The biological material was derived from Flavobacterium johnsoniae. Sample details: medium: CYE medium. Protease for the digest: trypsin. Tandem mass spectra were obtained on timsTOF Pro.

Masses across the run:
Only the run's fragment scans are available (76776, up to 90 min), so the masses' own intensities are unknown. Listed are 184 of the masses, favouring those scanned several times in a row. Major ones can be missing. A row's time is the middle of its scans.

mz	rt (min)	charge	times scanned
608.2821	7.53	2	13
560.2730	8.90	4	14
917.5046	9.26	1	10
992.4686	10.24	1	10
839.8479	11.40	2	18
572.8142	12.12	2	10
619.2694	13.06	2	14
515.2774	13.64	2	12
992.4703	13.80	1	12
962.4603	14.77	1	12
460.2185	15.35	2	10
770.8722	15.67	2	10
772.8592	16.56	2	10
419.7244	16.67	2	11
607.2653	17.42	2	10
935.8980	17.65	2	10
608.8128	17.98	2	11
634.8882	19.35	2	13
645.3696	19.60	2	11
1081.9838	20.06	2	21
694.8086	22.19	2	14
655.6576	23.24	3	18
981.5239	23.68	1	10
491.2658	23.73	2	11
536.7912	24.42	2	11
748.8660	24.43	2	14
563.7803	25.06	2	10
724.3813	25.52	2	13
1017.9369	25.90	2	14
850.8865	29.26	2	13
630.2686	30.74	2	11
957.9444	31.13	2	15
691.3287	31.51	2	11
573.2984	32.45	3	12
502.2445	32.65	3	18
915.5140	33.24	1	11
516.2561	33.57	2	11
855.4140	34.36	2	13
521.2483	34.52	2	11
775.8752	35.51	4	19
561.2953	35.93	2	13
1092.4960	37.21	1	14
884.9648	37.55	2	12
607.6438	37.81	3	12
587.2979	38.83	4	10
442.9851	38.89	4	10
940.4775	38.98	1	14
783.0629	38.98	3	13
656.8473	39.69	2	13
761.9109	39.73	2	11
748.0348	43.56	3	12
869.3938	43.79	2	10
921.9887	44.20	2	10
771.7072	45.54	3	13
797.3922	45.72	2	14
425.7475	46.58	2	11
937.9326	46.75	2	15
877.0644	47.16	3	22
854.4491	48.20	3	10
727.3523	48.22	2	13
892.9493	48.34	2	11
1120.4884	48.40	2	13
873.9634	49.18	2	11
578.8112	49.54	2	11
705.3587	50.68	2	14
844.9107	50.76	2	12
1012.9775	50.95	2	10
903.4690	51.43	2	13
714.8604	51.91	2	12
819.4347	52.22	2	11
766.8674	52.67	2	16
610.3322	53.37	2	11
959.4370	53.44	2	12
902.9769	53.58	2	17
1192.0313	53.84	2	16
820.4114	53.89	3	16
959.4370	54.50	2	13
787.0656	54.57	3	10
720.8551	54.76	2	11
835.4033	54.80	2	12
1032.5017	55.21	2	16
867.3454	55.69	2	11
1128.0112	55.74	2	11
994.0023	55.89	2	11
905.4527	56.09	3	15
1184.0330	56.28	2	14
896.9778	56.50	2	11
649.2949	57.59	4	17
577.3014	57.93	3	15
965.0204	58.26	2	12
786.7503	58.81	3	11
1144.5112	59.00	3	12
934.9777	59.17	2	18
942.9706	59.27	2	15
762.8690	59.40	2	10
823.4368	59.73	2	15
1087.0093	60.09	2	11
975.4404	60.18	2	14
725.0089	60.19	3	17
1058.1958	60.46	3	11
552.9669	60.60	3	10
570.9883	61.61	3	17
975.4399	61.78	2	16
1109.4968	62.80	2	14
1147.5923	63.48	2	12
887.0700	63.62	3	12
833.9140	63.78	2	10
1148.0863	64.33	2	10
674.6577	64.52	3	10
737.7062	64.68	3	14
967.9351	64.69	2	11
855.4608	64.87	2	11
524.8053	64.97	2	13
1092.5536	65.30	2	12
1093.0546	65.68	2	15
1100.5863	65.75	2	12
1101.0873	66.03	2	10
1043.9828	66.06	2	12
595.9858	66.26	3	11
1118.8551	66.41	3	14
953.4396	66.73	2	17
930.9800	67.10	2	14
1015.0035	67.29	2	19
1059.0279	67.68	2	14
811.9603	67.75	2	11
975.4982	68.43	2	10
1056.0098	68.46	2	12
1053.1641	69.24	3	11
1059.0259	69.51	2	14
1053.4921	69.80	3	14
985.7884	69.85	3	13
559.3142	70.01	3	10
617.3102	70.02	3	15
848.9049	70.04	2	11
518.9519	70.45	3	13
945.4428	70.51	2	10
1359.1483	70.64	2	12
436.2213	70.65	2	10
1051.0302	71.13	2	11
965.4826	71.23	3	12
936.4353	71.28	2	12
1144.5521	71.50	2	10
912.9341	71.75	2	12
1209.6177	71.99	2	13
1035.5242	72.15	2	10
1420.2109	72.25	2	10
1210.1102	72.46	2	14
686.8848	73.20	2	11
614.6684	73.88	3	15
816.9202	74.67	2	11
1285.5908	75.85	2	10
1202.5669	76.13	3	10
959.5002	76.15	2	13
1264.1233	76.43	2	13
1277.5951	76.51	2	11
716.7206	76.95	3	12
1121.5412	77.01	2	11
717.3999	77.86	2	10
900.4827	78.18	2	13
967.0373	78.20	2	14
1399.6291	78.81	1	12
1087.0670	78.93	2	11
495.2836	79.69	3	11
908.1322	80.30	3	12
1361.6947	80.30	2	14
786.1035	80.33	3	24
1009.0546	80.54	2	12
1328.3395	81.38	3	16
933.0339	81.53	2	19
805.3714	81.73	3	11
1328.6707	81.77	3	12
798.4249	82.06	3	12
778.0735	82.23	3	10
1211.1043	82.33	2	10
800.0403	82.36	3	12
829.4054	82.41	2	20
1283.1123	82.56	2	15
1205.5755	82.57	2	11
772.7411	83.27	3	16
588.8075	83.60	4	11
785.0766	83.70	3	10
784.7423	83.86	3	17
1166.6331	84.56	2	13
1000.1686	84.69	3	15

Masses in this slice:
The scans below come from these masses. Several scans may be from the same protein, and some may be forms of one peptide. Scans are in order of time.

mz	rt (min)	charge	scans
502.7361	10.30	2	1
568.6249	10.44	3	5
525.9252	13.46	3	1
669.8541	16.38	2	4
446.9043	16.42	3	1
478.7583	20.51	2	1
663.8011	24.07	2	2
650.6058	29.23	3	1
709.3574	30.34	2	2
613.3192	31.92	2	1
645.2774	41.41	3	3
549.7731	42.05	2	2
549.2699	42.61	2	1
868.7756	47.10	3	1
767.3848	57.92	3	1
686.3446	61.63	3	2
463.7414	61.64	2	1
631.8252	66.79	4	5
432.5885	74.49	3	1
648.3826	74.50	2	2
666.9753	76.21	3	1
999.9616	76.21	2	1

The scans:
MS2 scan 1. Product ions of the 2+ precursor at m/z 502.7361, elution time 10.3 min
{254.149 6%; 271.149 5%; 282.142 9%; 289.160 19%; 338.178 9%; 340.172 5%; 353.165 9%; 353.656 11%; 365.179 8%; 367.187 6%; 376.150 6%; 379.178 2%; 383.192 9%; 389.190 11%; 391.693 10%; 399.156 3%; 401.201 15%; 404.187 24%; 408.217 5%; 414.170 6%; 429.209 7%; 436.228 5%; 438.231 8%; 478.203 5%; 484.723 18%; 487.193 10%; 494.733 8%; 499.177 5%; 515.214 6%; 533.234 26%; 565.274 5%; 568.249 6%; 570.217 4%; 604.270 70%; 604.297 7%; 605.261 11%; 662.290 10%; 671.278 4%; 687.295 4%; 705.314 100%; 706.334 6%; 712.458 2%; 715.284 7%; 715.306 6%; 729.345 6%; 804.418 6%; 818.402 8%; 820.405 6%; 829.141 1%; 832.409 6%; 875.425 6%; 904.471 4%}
Peak annotations:
289.160  y2
404.187  y3
533.234  y4
604.270  y5
705.314  y6
353.165  y6++
818.402  y7
875.425  y8
401.201  b4
515.214  y4-H2O
687.295  y6-H2O
429.209  y8-H2O++
282.142  b3-H2O
383.192  b4-H2O
Possible sequences:
#1 EGLTAEDNR 99%

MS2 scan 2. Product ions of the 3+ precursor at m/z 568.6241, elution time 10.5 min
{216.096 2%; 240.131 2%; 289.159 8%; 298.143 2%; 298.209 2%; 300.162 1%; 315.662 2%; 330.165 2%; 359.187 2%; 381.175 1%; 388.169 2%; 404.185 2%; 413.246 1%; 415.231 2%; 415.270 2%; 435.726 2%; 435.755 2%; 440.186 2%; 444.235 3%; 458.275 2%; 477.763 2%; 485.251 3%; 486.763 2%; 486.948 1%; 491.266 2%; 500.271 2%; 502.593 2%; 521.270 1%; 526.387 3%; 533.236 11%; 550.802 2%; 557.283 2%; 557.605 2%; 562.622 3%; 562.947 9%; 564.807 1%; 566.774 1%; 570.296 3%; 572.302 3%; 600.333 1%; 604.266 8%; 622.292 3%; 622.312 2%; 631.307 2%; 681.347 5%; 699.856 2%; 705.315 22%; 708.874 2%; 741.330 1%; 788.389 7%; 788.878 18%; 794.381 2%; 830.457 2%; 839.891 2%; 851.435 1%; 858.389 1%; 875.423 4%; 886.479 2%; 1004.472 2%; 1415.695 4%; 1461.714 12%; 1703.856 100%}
Relative to scan 1, this peptide measures about 699.39 Da heavier. Recurring here: that scan's y2, y3, y4, y5, y6 and y8.
Peak annotations:
289.159  y2
404.185  y3
533.236  y4
604.266  y5
705.315  y6
875.423  y8
1004.472  y9
566.774  y10++
631.307  y11++
1461.714  y13
788.389  y14++
572.302  b5
415.231  b7++
886.479  b8
500.271  b9++
550.802  b10++
1415.695  b13
858.389  y8-NH3
622.292  y11-H2O++
491.266  b9-H2O++
562.622  parent-H2O+++
562.947  parent-NH3+++
1703.856  parent
330.165  internal-TVE
Possible sequences:
#1 KNTVEKEGLTAEDNR 99%

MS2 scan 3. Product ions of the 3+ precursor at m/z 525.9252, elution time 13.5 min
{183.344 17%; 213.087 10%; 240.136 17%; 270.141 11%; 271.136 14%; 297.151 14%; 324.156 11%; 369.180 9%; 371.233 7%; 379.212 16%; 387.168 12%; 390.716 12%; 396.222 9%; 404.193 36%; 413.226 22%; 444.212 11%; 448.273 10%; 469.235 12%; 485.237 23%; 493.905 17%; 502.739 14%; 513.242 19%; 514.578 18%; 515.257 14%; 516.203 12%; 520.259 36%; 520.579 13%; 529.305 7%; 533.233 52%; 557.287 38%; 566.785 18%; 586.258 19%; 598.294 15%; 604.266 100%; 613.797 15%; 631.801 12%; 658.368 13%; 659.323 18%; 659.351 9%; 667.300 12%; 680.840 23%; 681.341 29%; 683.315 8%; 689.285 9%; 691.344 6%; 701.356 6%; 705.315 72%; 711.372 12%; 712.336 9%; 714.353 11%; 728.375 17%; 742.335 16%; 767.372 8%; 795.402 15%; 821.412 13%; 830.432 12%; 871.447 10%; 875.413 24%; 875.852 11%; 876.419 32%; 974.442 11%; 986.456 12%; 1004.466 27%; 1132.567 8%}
Compared with scan 2, this peptide measures about 128.10 Da lighter. The peaks in common include scan 2's y3, y4, y5, y6, y8, y9 and y10++. Moved by the same mass: scan 2's b5 to 444.212 (b4 here).
Peak annotations:
404.193  y3
533.233  y4
604.266  y5
705.315  y6
875.413  y8
1004.466  y9
502.739  y9++
1132.567  y10
566.785  y10++
680.840  y12++
444.212  b4
701.356  b6
871.447  b8
387.168  y3-NH3
516.203  y4-NH3
586.258  y5-H2O
986.456  y9-H2O
297.151  b3-H2O
520.259  parent-NH3+++
681.341  y12++ 13C
Possible sequences:
#1 NTVEKEGLTAEDNR 99%

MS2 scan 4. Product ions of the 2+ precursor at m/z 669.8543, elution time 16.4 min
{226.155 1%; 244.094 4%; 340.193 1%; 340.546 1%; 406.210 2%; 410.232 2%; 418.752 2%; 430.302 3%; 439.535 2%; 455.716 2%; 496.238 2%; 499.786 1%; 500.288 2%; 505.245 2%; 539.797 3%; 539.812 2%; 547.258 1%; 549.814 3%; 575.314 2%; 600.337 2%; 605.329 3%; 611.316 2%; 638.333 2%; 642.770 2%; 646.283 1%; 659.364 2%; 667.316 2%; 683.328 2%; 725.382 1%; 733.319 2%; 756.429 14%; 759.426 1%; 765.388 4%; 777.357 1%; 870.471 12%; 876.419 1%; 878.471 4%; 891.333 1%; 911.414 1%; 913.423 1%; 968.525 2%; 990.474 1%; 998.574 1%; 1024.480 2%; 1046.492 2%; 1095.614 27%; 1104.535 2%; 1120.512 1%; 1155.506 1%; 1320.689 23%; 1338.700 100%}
Peak annotations:
430.302  y4
659.364  y6
756.429  y7
870.471  y8
998.574  y9
499.786  y9++
1095.614  y10
605.329  y11++
244.094  b2
539.797  y10-NH3++
777.357  b7-NH3
990.474  b9-H2O
1104.535  b10-NH3
1338.700  parent
500.288  y9++ 13C
Possible sequences:
#1 ENPKNPNDVLAK 99%

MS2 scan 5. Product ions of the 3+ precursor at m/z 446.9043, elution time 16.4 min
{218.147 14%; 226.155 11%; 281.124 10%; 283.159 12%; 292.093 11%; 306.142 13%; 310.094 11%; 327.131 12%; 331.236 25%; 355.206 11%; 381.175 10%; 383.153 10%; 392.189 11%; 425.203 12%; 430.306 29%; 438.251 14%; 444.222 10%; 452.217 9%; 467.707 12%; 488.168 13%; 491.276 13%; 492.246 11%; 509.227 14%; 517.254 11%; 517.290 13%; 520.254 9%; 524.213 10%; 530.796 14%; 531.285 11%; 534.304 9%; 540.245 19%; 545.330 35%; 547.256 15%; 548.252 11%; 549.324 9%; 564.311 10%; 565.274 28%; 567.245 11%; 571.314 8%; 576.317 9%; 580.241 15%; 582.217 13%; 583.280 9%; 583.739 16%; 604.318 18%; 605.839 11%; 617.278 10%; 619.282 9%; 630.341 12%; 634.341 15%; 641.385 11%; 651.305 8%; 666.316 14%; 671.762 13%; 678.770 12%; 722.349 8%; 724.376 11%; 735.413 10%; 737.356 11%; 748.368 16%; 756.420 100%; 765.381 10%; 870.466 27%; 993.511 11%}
The same neutral mass as scan 4, in a different charge state and at about the same time. Recurring here: that scan's y4, y7 and y8.
Peak annotations:
218.147  y2
331.236  y3
430.306  y4
545.330  y5
756.420  y7
870.466  y8
583.280  b5
491.276  y9-NH3++
452.217  b4-NH3
565.274  b5-H2O
327.131  internal-PND
666.316  internal-PKNPND
Possible sequences:
#1 ENPKNPNDVLAK 99%

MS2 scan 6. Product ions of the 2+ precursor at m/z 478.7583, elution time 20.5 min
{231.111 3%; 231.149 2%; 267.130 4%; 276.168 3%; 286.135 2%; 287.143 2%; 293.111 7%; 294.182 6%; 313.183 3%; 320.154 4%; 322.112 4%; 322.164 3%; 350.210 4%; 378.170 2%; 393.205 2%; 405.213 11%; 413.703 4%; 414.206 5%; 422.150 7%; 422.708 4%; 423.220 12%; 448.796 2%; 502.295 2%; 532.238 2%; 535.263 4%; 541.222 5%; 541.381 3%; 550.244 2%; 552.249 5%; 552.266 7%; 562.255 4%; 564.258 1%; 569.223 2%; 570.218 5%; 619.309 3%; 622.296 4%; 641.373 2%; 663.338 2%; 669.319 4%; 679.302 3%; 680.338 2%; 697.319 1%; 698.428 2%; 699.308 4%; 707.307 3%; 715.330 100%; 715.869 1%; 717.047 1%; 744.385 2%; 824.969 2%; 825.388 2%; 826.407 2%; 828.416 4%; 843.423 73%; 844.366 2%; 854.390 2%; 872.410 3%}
Peak annotations:
294.182  y2
423.220  y3
552.266  y4
715.330  y5
843.423  y6
663.338  b5
405.213  y3-H2O
697.319  y5-H2O
826.407  y6-NH3
413.703  y6-NH3++
293.111  internal-YE
569.223  internal-YEEF
Possible sequences:
#1 IKYEEFK 99%

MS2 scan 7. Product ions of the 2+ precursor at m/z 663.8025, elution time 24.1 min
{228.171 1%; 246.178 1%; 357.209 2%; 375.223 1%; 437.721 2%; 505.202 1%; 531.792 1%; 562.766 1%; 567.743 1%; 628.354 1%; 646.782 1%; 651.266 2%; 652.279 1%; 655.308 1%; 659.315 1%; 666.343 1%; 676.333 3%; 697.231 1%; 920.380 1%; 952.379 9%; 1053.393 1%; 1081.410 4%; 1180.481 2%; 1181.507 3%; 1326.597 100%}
Peak annotations:
246.178  y2
375.223  y3
676.333  y5
920.380  y7
651.266  b5
952.379  b7
1081.410  b8
1180.481  b9
357.209  y3-H2O
659.315  y5-NH3
Possible sequences:
#1 YSREDWDEVK 90%

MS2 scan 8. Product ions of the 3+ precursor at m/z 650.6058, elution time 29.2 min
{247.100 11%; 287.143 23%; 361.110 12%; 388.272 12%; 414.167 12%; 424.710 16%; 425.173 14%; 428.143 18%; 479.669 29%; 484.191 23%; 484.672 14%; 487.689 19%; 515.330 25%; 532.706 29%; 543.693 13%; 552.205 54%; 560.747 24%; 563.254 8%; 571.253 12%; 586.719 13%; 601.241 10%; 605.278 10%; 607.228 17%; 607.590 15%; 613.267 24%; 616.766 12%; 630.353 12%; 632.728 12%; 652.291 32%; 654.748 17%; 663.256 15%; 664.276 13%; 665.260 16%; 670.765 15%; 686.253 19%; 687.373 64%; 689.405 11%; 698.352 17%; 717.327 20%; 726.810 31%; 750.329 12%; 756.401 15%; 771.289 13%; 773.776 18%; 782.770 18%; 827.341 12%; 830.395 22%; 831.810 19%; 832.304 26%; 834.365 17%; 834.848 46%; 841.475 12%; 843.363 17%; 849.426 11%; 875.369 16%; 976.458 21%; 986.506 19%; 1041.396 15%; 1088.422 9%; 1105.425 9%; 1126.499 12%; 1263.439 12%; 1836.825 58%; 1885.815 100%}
Peak annotations:
515.330  y4
630.353  y5
687.373  y6
976.458  y8
875.369  y14++
664.276  b6
827.341  b7
414.167  b7++
487.689  b8++
552.205  b9++
1263.439  b10
831.810  b14++
830.395  y7-NH3
843.363  y14-CH4SO++
543.693  b9-NH3++
773.776  b13-NH3++
Possible sequences:
#1 AEDHPNYM(ox)EC(cam)GDQVLR 99%

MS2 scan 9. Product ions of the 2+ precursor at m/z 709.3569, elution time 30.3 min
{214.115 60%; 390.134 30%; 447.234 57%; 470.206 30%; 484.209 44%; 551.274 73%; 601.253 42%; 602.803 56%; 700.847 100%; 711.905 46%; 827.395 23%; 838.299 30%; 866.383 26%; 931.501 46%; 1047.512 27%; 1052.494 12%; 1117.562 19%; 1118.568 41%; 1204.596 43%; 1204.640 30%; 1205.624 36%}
Peak annotations:
447.234  y3
931.501  y7
1117.562  y9
1204.596  y10
602.803  y10++
214.115  b2
601.253  b6
700.847  parent-NH3++
Possible sequences:
#1 NVSADNLKENWK 90%

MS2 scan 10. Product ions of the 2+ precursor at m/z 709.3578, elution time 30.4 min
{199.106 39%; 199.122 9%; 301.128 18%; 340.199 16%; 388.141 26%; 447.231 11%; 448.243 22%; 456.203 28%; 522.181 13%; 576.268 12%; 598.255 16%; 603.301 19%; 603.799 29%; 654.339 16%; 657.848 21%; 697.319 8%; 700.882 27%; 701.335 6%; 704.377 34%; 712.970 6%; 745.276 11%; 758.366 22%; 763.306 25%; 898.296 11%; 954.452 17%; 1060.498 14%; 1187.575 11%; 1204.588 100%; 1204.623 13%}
Peak annotations:
447.231  y3
576.268  y4
704.377  y5
1204.588  y10
1187.575  y10-NH3
697.319  b7-NH3
954.452  b9-NH3
Possible sequences:
#1 NVSADNLKENWK 90%

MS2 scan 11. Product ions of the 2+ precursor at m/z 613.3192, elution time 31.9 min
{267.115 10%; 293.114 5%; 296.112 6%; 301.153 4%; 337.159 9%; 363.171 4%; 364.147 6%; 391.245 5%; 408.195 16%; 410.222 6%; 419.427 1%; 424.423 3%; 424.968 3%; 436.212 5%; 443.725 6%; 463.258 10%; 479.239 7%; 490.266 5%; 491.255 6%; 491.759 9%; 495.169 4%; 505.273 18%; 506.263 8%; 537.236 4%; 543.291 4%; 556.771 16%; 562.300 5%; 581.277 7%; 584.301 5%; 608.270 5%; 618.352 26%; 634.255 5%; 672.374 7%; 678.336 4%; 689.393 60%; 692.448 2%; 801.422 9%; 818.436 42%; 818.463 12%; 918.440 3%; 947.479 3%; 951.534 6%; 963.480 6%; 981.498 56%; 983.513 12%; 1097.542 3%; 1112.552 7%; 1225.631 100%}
Peak annotations:
505.273  y4
618.352  y5
689.393  y6
818.436  y7
981.498  y8
491.255  y8++
1112.552  y9
556.771  y9++
408.195  b3
537.236  b4
608.270  b5
672.374  y6-NH3
801.422  y7-NH3
963.480  y8-H2O
1225.631  parent
293.114  internal-YE
364.147  internal-YEA
Possible sequences:
#1 LMYEALDSRK 99%

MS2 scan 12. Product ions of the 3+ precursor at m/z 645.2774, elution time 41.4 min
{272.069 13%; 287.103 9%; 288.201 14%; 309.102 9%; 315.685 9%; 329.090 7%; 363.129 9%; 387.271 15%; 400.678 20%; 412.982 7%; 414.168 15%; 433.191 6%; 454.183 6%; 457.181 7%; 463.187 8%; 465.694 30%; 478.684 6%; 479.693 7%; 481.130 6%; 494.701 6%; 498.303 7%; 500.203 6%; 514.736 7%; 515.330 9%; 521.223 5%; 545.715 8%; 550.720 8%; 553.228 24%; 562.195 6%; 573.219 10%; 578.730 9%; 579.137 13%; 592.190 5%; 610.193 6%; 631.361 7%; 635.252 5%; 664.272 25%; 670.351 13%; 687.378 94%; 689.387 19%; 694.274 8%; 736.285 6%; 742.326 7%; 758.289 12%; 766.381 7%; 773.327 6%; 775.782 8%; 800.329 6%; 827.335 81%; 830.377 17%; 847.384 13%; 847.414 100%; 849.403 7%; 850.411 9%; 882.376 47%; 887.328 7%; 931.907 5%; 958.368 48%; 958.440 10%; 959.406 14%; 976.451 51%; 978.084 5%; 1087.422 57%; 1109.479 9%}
Compared with scan 8, this peptide measures about 15.99 Da lighter. Shared peaks include scan 8's b6, b7, b7++, y4, y6 and y8. Moved by the same mass, divided by the ion's charge: scan 8's b8++ to 479.693.
Peak annotations:
288.201  y2
387.271  y3
515.330  y4
315.685  y5++
687.378  y6
847.414  y7
976.451  y8
931.907  y15++
664.272  b6
827.335  b7
414.168  b7++
958.368  b8
479.693  b8++
1087.422  b9
498.303  y4-NH3
670.351  y6-NH3
830.377  y7-NH3
958.440  y8-H2O
635.252  internal-PNYME
Possible sequences:
#1 AEDHPNYMEC(cam)GDQVLR 99%

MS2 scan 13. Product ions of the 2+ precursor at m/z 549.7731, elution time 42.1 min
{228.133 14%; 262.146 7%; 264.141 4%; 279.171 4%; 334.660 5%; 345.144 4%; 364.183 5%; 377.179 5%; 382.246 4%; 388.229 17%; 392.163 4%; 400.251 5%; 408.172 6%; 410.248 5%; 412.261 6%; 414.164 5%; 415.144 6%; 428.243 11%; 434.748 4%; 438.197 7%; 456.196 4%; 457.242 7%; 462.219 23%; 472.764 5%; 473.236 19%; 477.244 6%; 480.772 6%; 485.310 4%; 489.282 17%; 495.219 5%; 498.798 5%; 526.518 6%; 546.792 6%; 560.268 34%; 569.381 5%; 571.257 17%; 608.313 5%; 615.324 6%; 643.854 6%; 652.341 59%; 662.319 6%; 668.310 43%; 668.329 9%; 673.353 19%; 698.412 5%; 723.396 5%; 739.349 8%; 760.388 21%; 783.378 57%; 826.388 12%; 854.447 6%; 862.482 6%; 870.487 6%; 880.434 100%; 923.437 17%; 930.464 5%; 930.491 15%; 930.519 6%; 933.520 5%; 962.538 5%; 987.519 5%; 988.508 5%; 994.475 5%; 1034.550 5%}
Peak annotations:
388.229  y3
489.282  y4
652.341  y5
783.378  y6
880.434  y7
392.163  internal-PMY
Possible sequences:
#1 FAPMYTVNR 99%

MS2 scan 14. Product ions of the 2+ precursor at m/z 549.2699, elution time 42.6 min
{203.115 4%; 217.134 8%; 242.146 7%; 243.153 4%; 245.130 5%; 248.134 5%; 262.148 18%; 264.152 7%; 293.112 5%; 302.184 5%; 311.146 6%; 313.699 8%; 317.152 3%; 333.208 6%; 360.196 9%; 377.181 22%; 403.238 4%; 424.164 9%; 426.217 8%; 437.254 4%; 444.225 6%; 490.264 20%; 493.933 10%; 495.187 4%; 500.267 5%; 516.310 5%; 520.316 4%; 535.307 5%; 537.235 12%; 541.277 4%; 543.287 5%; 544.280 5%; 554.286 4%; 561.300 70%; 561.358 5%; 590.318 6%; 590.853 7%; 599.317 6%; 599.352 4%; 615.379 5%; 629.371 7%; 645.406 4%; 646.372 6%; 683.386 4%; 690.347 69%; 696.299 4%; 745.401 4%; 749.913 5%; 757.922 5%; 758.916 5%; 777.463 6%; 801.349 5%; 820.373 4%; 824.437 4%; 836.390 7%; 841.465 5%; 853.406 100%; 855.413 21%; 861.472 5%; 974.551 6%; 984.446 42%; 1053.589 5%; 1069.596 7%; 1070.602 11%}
Relative to scan 11, the neutral mass is about 128.10 Da lighter. Shared peaks include that scan's b4. Shifted by that mass: that scan's y4 to 377.181 (y3 here), y5 to 490.264 (y4 here), y6 to 561.300 (y5 here), y7 to 690.347 (y6 here), y8 to 853.406 (y7 here).
Peak annotations:
262.148  y2
377.181  y3
490.264  y4
561.300  y5
690.347  y6
853.406  y7
984.446  y8
245.130  b2
537.235  b4
836.390  b7
543.287  y5-H2O
544.280  y5-NH3
217.134  a2
293.112  internal-YE
Possible sequences:
#1 LMYEALDSR 99%

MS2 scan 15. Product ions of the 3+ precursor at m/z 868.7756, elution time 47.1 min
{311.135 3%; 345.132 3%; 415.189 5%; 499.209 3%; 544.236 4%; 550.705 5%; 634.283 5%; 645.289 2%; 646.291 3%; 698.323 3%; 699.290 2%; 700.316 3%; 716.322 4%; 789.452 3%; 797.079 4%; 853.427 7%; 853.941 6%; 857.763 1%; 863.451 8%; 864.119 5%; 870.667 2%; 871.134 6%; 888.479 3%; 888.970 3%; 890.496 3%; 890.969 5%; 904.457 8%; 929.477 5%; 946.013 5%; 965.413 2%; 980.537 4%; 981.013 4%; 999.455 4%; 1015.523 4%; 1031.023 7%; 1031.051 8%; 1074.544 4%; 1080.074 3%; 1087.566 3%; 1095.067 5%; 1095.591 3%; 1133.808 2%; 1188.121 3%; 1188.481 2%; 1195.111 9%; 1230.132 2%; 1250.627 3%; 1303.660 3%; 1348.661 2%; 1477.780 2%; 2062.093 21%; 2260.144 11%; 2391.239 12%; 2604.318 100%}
Peak annotations:
789.452  y7
890.496  y8
1348.661  y13
980.537  y19++
1031.051  y20++
1095.067  y21++
2260.144  y22
1195.111  y23++
797.079  y23+++
544.236  b5
645.289  b6
716.322  b7
1015.523  y10-NH3
1250.627  y24-NH3++
698.323  b7-H2O
699.290  b7-NH3
2604.318  parent
Possible sequences:
#1 SQEAQTALADLKDNSAATEKINASK 90%

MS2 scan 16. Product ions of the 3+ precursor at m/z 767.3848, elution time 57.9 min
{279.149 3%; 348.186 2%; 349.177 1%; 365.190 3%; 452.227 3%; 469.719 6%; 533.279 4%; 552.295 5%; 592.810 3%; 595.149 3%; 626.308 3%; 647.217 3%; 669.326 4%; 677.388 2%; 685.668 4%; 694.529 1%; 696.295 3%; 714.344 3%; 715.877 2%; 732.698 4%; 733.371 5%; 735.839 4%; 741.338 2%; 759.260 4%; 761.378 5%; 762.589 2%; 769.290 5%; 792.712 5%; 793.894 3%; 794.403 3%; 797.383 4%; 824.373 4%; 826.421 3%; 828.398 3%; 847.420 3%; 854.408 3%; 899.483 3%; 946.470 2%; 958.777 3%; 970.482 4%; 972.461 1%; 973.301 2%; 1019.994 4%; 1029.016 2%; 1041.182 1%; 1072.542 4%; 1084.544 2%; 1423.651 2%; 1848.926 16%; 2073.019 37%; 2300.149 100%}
Peak annotations:
1084.544  y9
793.894  y13++
1848.926  y15
2073.019  y17
365.190  b3
452.227  b4
714.344  b6
970.482  b8
1019.994  b17++
533.279  b5-H2O
761.378  parent-H2O+++
2300.149  parent
794.403  y13++ 13C
Possible sequences:
#1 NIHSVYQQFVHTVENNKDK 90%

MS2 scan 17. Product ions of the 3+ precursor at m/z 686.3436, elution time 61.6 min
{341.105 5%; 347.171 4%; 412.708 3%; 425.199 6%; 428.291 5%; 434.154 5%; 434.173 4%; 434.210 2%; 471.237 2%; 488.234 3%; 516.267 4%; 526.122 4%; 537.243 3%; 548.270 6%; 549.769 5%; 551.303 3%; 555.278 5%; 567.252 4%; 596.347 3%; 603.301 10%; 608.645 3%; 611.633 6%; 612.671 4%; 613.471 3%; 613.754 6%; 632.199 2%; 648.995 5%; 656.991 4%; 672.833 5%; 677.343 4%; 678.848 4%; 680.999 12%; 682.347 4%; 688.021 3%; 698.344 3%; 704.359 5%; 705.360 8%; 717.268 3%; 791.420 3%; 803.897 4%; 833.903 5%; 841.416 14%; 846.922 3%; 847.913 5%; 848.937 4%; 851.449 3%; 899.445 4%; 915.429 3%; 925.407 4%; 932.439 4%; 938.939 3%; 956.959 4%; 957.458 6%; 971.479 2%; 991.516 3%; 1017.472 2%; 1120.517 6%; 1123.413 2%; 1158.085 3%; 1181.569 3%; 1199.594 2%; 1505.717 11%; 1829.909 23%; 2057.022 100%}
Peak annotations:
603.301  y5
704.359  y6
841.416  y7
846.922  y14++
1829.909  y15
551.303  b5
677.343  b11++
434.210  b4-H2O
412.708  b7-H2O++
1199.594  b10-NH3
2057.022  parent
Possible sequences:
#1 NIHSVYQQFVHTVENNK 90%

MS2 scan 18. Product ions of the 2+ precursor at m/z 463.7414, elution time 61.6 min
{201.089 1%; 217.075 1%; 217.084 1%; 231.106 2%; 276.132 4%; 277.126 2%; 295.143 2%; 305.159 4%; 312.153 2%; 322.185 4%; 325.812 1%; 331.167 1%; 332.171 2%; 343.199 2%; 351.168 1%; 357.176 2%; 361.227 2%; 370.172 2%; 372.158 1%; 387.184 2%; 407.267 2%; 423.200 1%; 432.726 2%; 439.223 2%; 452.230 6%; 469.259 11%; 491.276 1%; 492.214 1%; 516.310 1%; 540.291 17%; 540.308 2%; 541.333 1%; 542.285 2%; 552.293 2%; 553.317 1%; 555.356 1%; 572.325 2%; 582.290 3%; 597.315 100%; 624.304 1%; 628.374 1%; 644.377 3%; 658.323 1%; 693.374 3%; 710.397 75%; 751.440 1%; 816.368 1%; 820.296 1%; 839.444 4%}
Peak annotations:
322.185  y2
469.259  y3
540.291  y4
597.315  y5
710.397  y6
839.444  y7
217.084  b2
387.184  b4
305.159  y2-NH3
452.230  y3-NH3
693.374  y6-NH3
312.153  b3-H2O
276.132  internal-GAF
295.143  internal-FF
423.200  internal-GAFF
Possible sequences:
#1 SELGAFFR 99%

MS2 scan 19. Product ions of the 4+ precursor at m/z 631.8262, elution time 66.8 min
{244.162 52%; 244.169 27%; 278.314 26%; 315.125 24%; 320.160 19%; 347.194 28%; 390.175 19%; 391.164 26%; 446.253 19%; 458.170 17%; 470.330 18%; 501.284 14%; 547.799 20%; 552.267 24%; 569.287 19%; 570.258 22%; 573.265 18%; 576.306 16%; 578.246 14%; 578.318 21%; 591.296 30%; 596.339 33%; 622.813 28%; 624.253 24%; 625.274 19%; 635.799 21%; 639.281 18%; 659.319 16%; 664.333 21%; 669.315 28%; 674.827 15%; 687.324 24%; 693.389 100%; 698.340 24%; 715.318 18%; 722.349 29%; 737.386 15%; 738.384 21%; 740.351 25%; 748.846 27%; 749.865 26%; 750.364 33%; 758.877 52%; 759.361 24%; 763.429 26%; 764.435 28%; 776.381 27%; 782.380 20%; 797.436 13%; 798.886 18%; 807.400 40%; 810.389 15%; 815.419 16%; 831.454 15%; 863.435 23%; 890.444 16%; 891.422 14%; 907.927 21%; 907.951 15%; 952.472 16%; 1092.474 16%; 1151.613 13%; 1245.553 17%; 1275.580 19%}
Peak annotations:
244.169  y2
596.339  y6
693.389  y7
347.194  y7++
764.435  y8
664.333  y18+++
810.389  b6
591.296  b9++
807.400  b13++
578.318  y6-H2O
547.799  y11-NH3++
698.340  b11-H2O++
748.846  b12-H2O++
798.886  b13-NH3++
907.927  b15-NH3++
Possible sequences:
#1 IKYEEFKNEMTTVFAPPAPSPK 90%

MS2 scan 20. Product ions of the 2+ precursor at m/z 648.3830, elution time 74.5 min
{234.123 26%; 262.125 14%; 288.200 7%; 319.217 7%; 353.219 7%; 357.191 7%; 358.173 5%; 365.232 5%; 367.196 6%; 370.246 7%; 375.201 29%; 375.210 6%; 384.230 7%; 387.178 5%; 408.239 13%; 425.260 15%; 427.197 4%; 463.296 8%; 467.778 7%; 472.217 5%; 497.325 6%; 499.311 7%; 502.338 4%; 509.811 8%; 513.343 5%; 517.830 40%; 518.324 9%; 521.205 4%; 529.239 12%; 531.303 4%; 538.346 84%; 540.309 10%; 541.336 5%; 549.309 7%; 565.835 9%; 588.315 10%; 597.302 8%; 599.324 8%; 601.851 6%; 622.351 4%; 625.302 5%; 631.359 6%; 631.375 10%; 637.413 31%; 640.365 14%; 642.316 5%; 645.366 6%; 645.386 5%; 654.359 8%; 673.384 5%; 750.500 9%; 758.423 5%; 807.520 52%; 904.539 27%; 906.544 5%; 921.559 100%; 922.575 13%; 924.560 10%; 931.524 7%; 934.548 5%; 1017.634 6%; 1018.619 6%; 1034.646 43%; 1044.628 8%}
Peak annotations:
288.200  y2
425.260  y3
538.346  y4
637.413  y5
319.217  y5++
750.500  y6
807.520  y7
921.559  y8
1034.646  y9
517.830  y9++
375.201  b3
758.423  b7
408.239  y3-NH3
904.539  y8-NH3
1017.634  y9-NH3
357.191  b3-H2O
358.173  b3-NH3
472.217  b4-NH3
529.239  b5-NH3
642.316  b6-NH3
234.123  a2
Possible sequences:
#1 NFLNGLVIHLR 99%

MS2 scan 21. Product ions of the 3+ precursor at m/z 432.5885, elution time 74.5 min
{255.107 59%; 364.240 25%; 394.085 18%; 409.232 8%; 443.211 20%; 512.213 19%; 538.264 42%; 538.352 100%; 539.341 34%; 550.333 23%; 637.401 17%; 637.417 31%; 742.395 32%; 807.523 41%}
The same neutral mass as scan 20, in a different charge state and at about the same time. The peaks in common include scan 20's y4, y5 and y7.
Peak annotations:
538.352  y4
637.417  y5
807.523  y7
Possible sequences:
#1 NFLNGLVIHLR 90%

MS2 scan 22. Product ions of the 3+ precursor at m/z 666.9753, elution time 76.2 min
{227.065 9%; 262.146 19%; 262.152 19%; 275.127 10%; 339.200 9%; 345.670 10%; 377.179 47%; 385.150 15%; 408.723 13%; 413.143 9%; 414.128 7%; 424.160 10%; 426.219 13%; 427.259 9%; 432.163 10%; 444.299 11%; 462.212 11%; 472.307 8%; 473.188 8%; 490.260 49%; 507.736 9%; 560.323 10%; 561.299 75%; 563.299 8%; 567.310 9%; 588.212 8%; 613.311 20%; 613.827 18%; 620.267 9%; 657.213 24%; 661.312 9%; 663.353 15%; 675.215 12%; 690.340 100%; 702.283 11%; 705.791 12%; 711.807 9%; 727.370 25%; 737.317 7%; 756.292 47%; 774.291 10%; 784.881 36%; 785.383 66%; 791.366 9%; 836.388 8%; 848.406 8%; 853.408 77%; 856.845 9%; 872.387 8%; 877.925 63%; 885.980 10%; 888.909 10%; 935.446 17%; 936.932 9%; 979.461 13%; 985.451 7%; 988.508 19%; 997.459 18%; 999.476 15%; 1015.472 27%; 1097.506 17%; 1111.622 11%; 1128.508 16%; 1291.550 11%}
Against scan 14, the neutral mass is about 901.38 Da heavier. The peaks in common include that scan's y2, y3, y4, y5, y6 and y7.
Peak annotations:
262.152  y2
377.179  y3
490.260  y4
561.299  y5
690.340  y6
345.670  y6++
853.408  y7
613.311  y10++
727.370  y12++
784.881  y13++
877.925  y14++
935.446  y15++
675.215  b5
774.291  b6
1015.472  b8
836.388  y7-NH3
227.065  b2-H2O
413.143  b3-H2O
657.213  b5-H2O
756.292  b6-H2O
997.459  b8-H2O
1128.508  b9-H2O
1291.550  b10-H2O
661.312  parent-NH3+++
785.383  y13++ 13C
Possible sequences:
#1 EDWDEVKLMYEALDSR 99%

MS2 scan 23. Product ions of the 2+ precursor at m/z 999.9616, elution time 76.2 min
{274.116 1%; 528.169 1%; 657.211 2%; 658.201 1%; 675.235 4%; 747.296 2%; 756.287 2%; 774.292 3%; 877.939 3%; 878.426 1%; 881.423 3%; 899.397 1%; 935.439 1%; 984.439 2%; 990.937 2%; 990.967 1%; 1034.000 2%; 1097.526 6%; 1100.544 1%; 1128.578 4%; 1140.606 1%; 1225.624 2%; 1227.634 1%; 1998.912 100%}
The same neutral mass as scan 22, in a different charge state and at about the same time. Recurring here: scan 22's b6, y14++ and y15++.
Peak annotations:
984.439  y8
1097.526  y9
1225.624  y10
877.939  y14++
935.439  y15++
675.235  b5
774.292  b6
528.169  b4-H2O
657.211  b5-H2O
756.287  b6-H2O
990.967  parent-H2O++
1998.912  parent
Possible sequences:
#1 EDWDEVKLMYEALDSR 90%

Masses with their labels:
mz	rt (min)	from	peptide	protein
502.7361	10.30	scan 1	EGLTAEDNR	Hypothetical lipoprotein (A5F9X2)
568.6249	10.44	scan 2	KNTVEKEGLTAEDNR	Hypothetical lipoprotein (A5F9X2)
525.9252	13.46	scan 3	NTVEKEGLTAEDNR	Hypothetical lipoprotein (A5F9X2)
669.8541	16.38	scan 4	ENPKNPNDVLAK	Uncharacterized protein (A5FHW7)
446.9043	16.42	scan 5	ENPKNPNDVLAK	Uncharacterized protein (A5FHW7)
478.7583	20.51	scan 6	IKYEEFK	Hypothetical lipoprotein (A5F9X2)
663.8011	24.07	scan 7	YSREDWDEVK	Hypothetical lipoprotein (A5F9X2)
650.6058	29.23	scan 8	AEDHPNYM(ox)EC(cam)GDQVLR	Uncharacterized protein (A5FHW7)
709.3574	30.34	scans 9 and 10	NVSADNLKENWK	Hypothetical lipoprotein (A5F9X2)
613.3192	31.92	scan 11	LMYEALDSRK	Hypothetical lipoprotein (A5F9X2)
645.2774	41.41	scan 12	AEDHPNYMEC(cam)GDQVLR	Uncharacterized protein (A5FHW7)
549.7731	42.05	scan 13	FAPMYTVNR	Hypothetical lipoprotein (A5F9X2)
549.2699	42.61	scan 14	LMYEALDSR	Hypothetical lipoprotein (A5F9X2)
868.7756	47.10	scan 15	SQEAQTALADLKDNSAATEKINASK	Hypothetical lipoprotein (A5F9X2)
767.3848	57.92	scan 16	NIHSVYQQFVHTVENNKDK	Hypothetical lipoprotein (A5F9X2)
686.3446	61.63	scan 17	NIHSVYQQFVHTVENNK	Hypothetical lipoprotein (A5F9X2)
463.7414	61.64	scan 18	SELGAFFR	Uncharacterized protein (A5FHW7)
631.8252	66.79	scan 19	IKYEEFKNEMTTVFAPPAPSPK	Hypothetical lipoprotein (A5F9X2)
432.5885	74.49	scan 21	NFLNGLVIHLR	Uncharacterized protein (A5FHW7)
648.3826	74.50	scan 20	NFLNGLVIHLR	Uncharacterized protein (A5FHW7)
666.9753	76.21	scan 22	EDWDEVKLMYEALDSR	Hypothetical lipoprotein (A5F9X2)
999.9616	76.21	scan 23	EDWDEVKLMYEALDSR	Hypothetical lipoprotein (A5F9X2)

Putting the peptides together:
- Scans 1, 2, 3, 6, 7, 9, 10, 11, 13, 14, 15, 16, 17, 19, 22 and 23: 14 peptides of Hypothetical lipoprotein (Fjoh_5000, A5F9X2). These scans cover residues 44-55, 65-111, 137-189 and 198-206 of its 219 residues.
- Scans 4, 5, 8, 12, 18, 20 and 21: 4 peptides of Uncharacterized protein (Fjoh_2166, A5FHW7). These scans cover residues 35-69 and 73-84 of its 154 residues.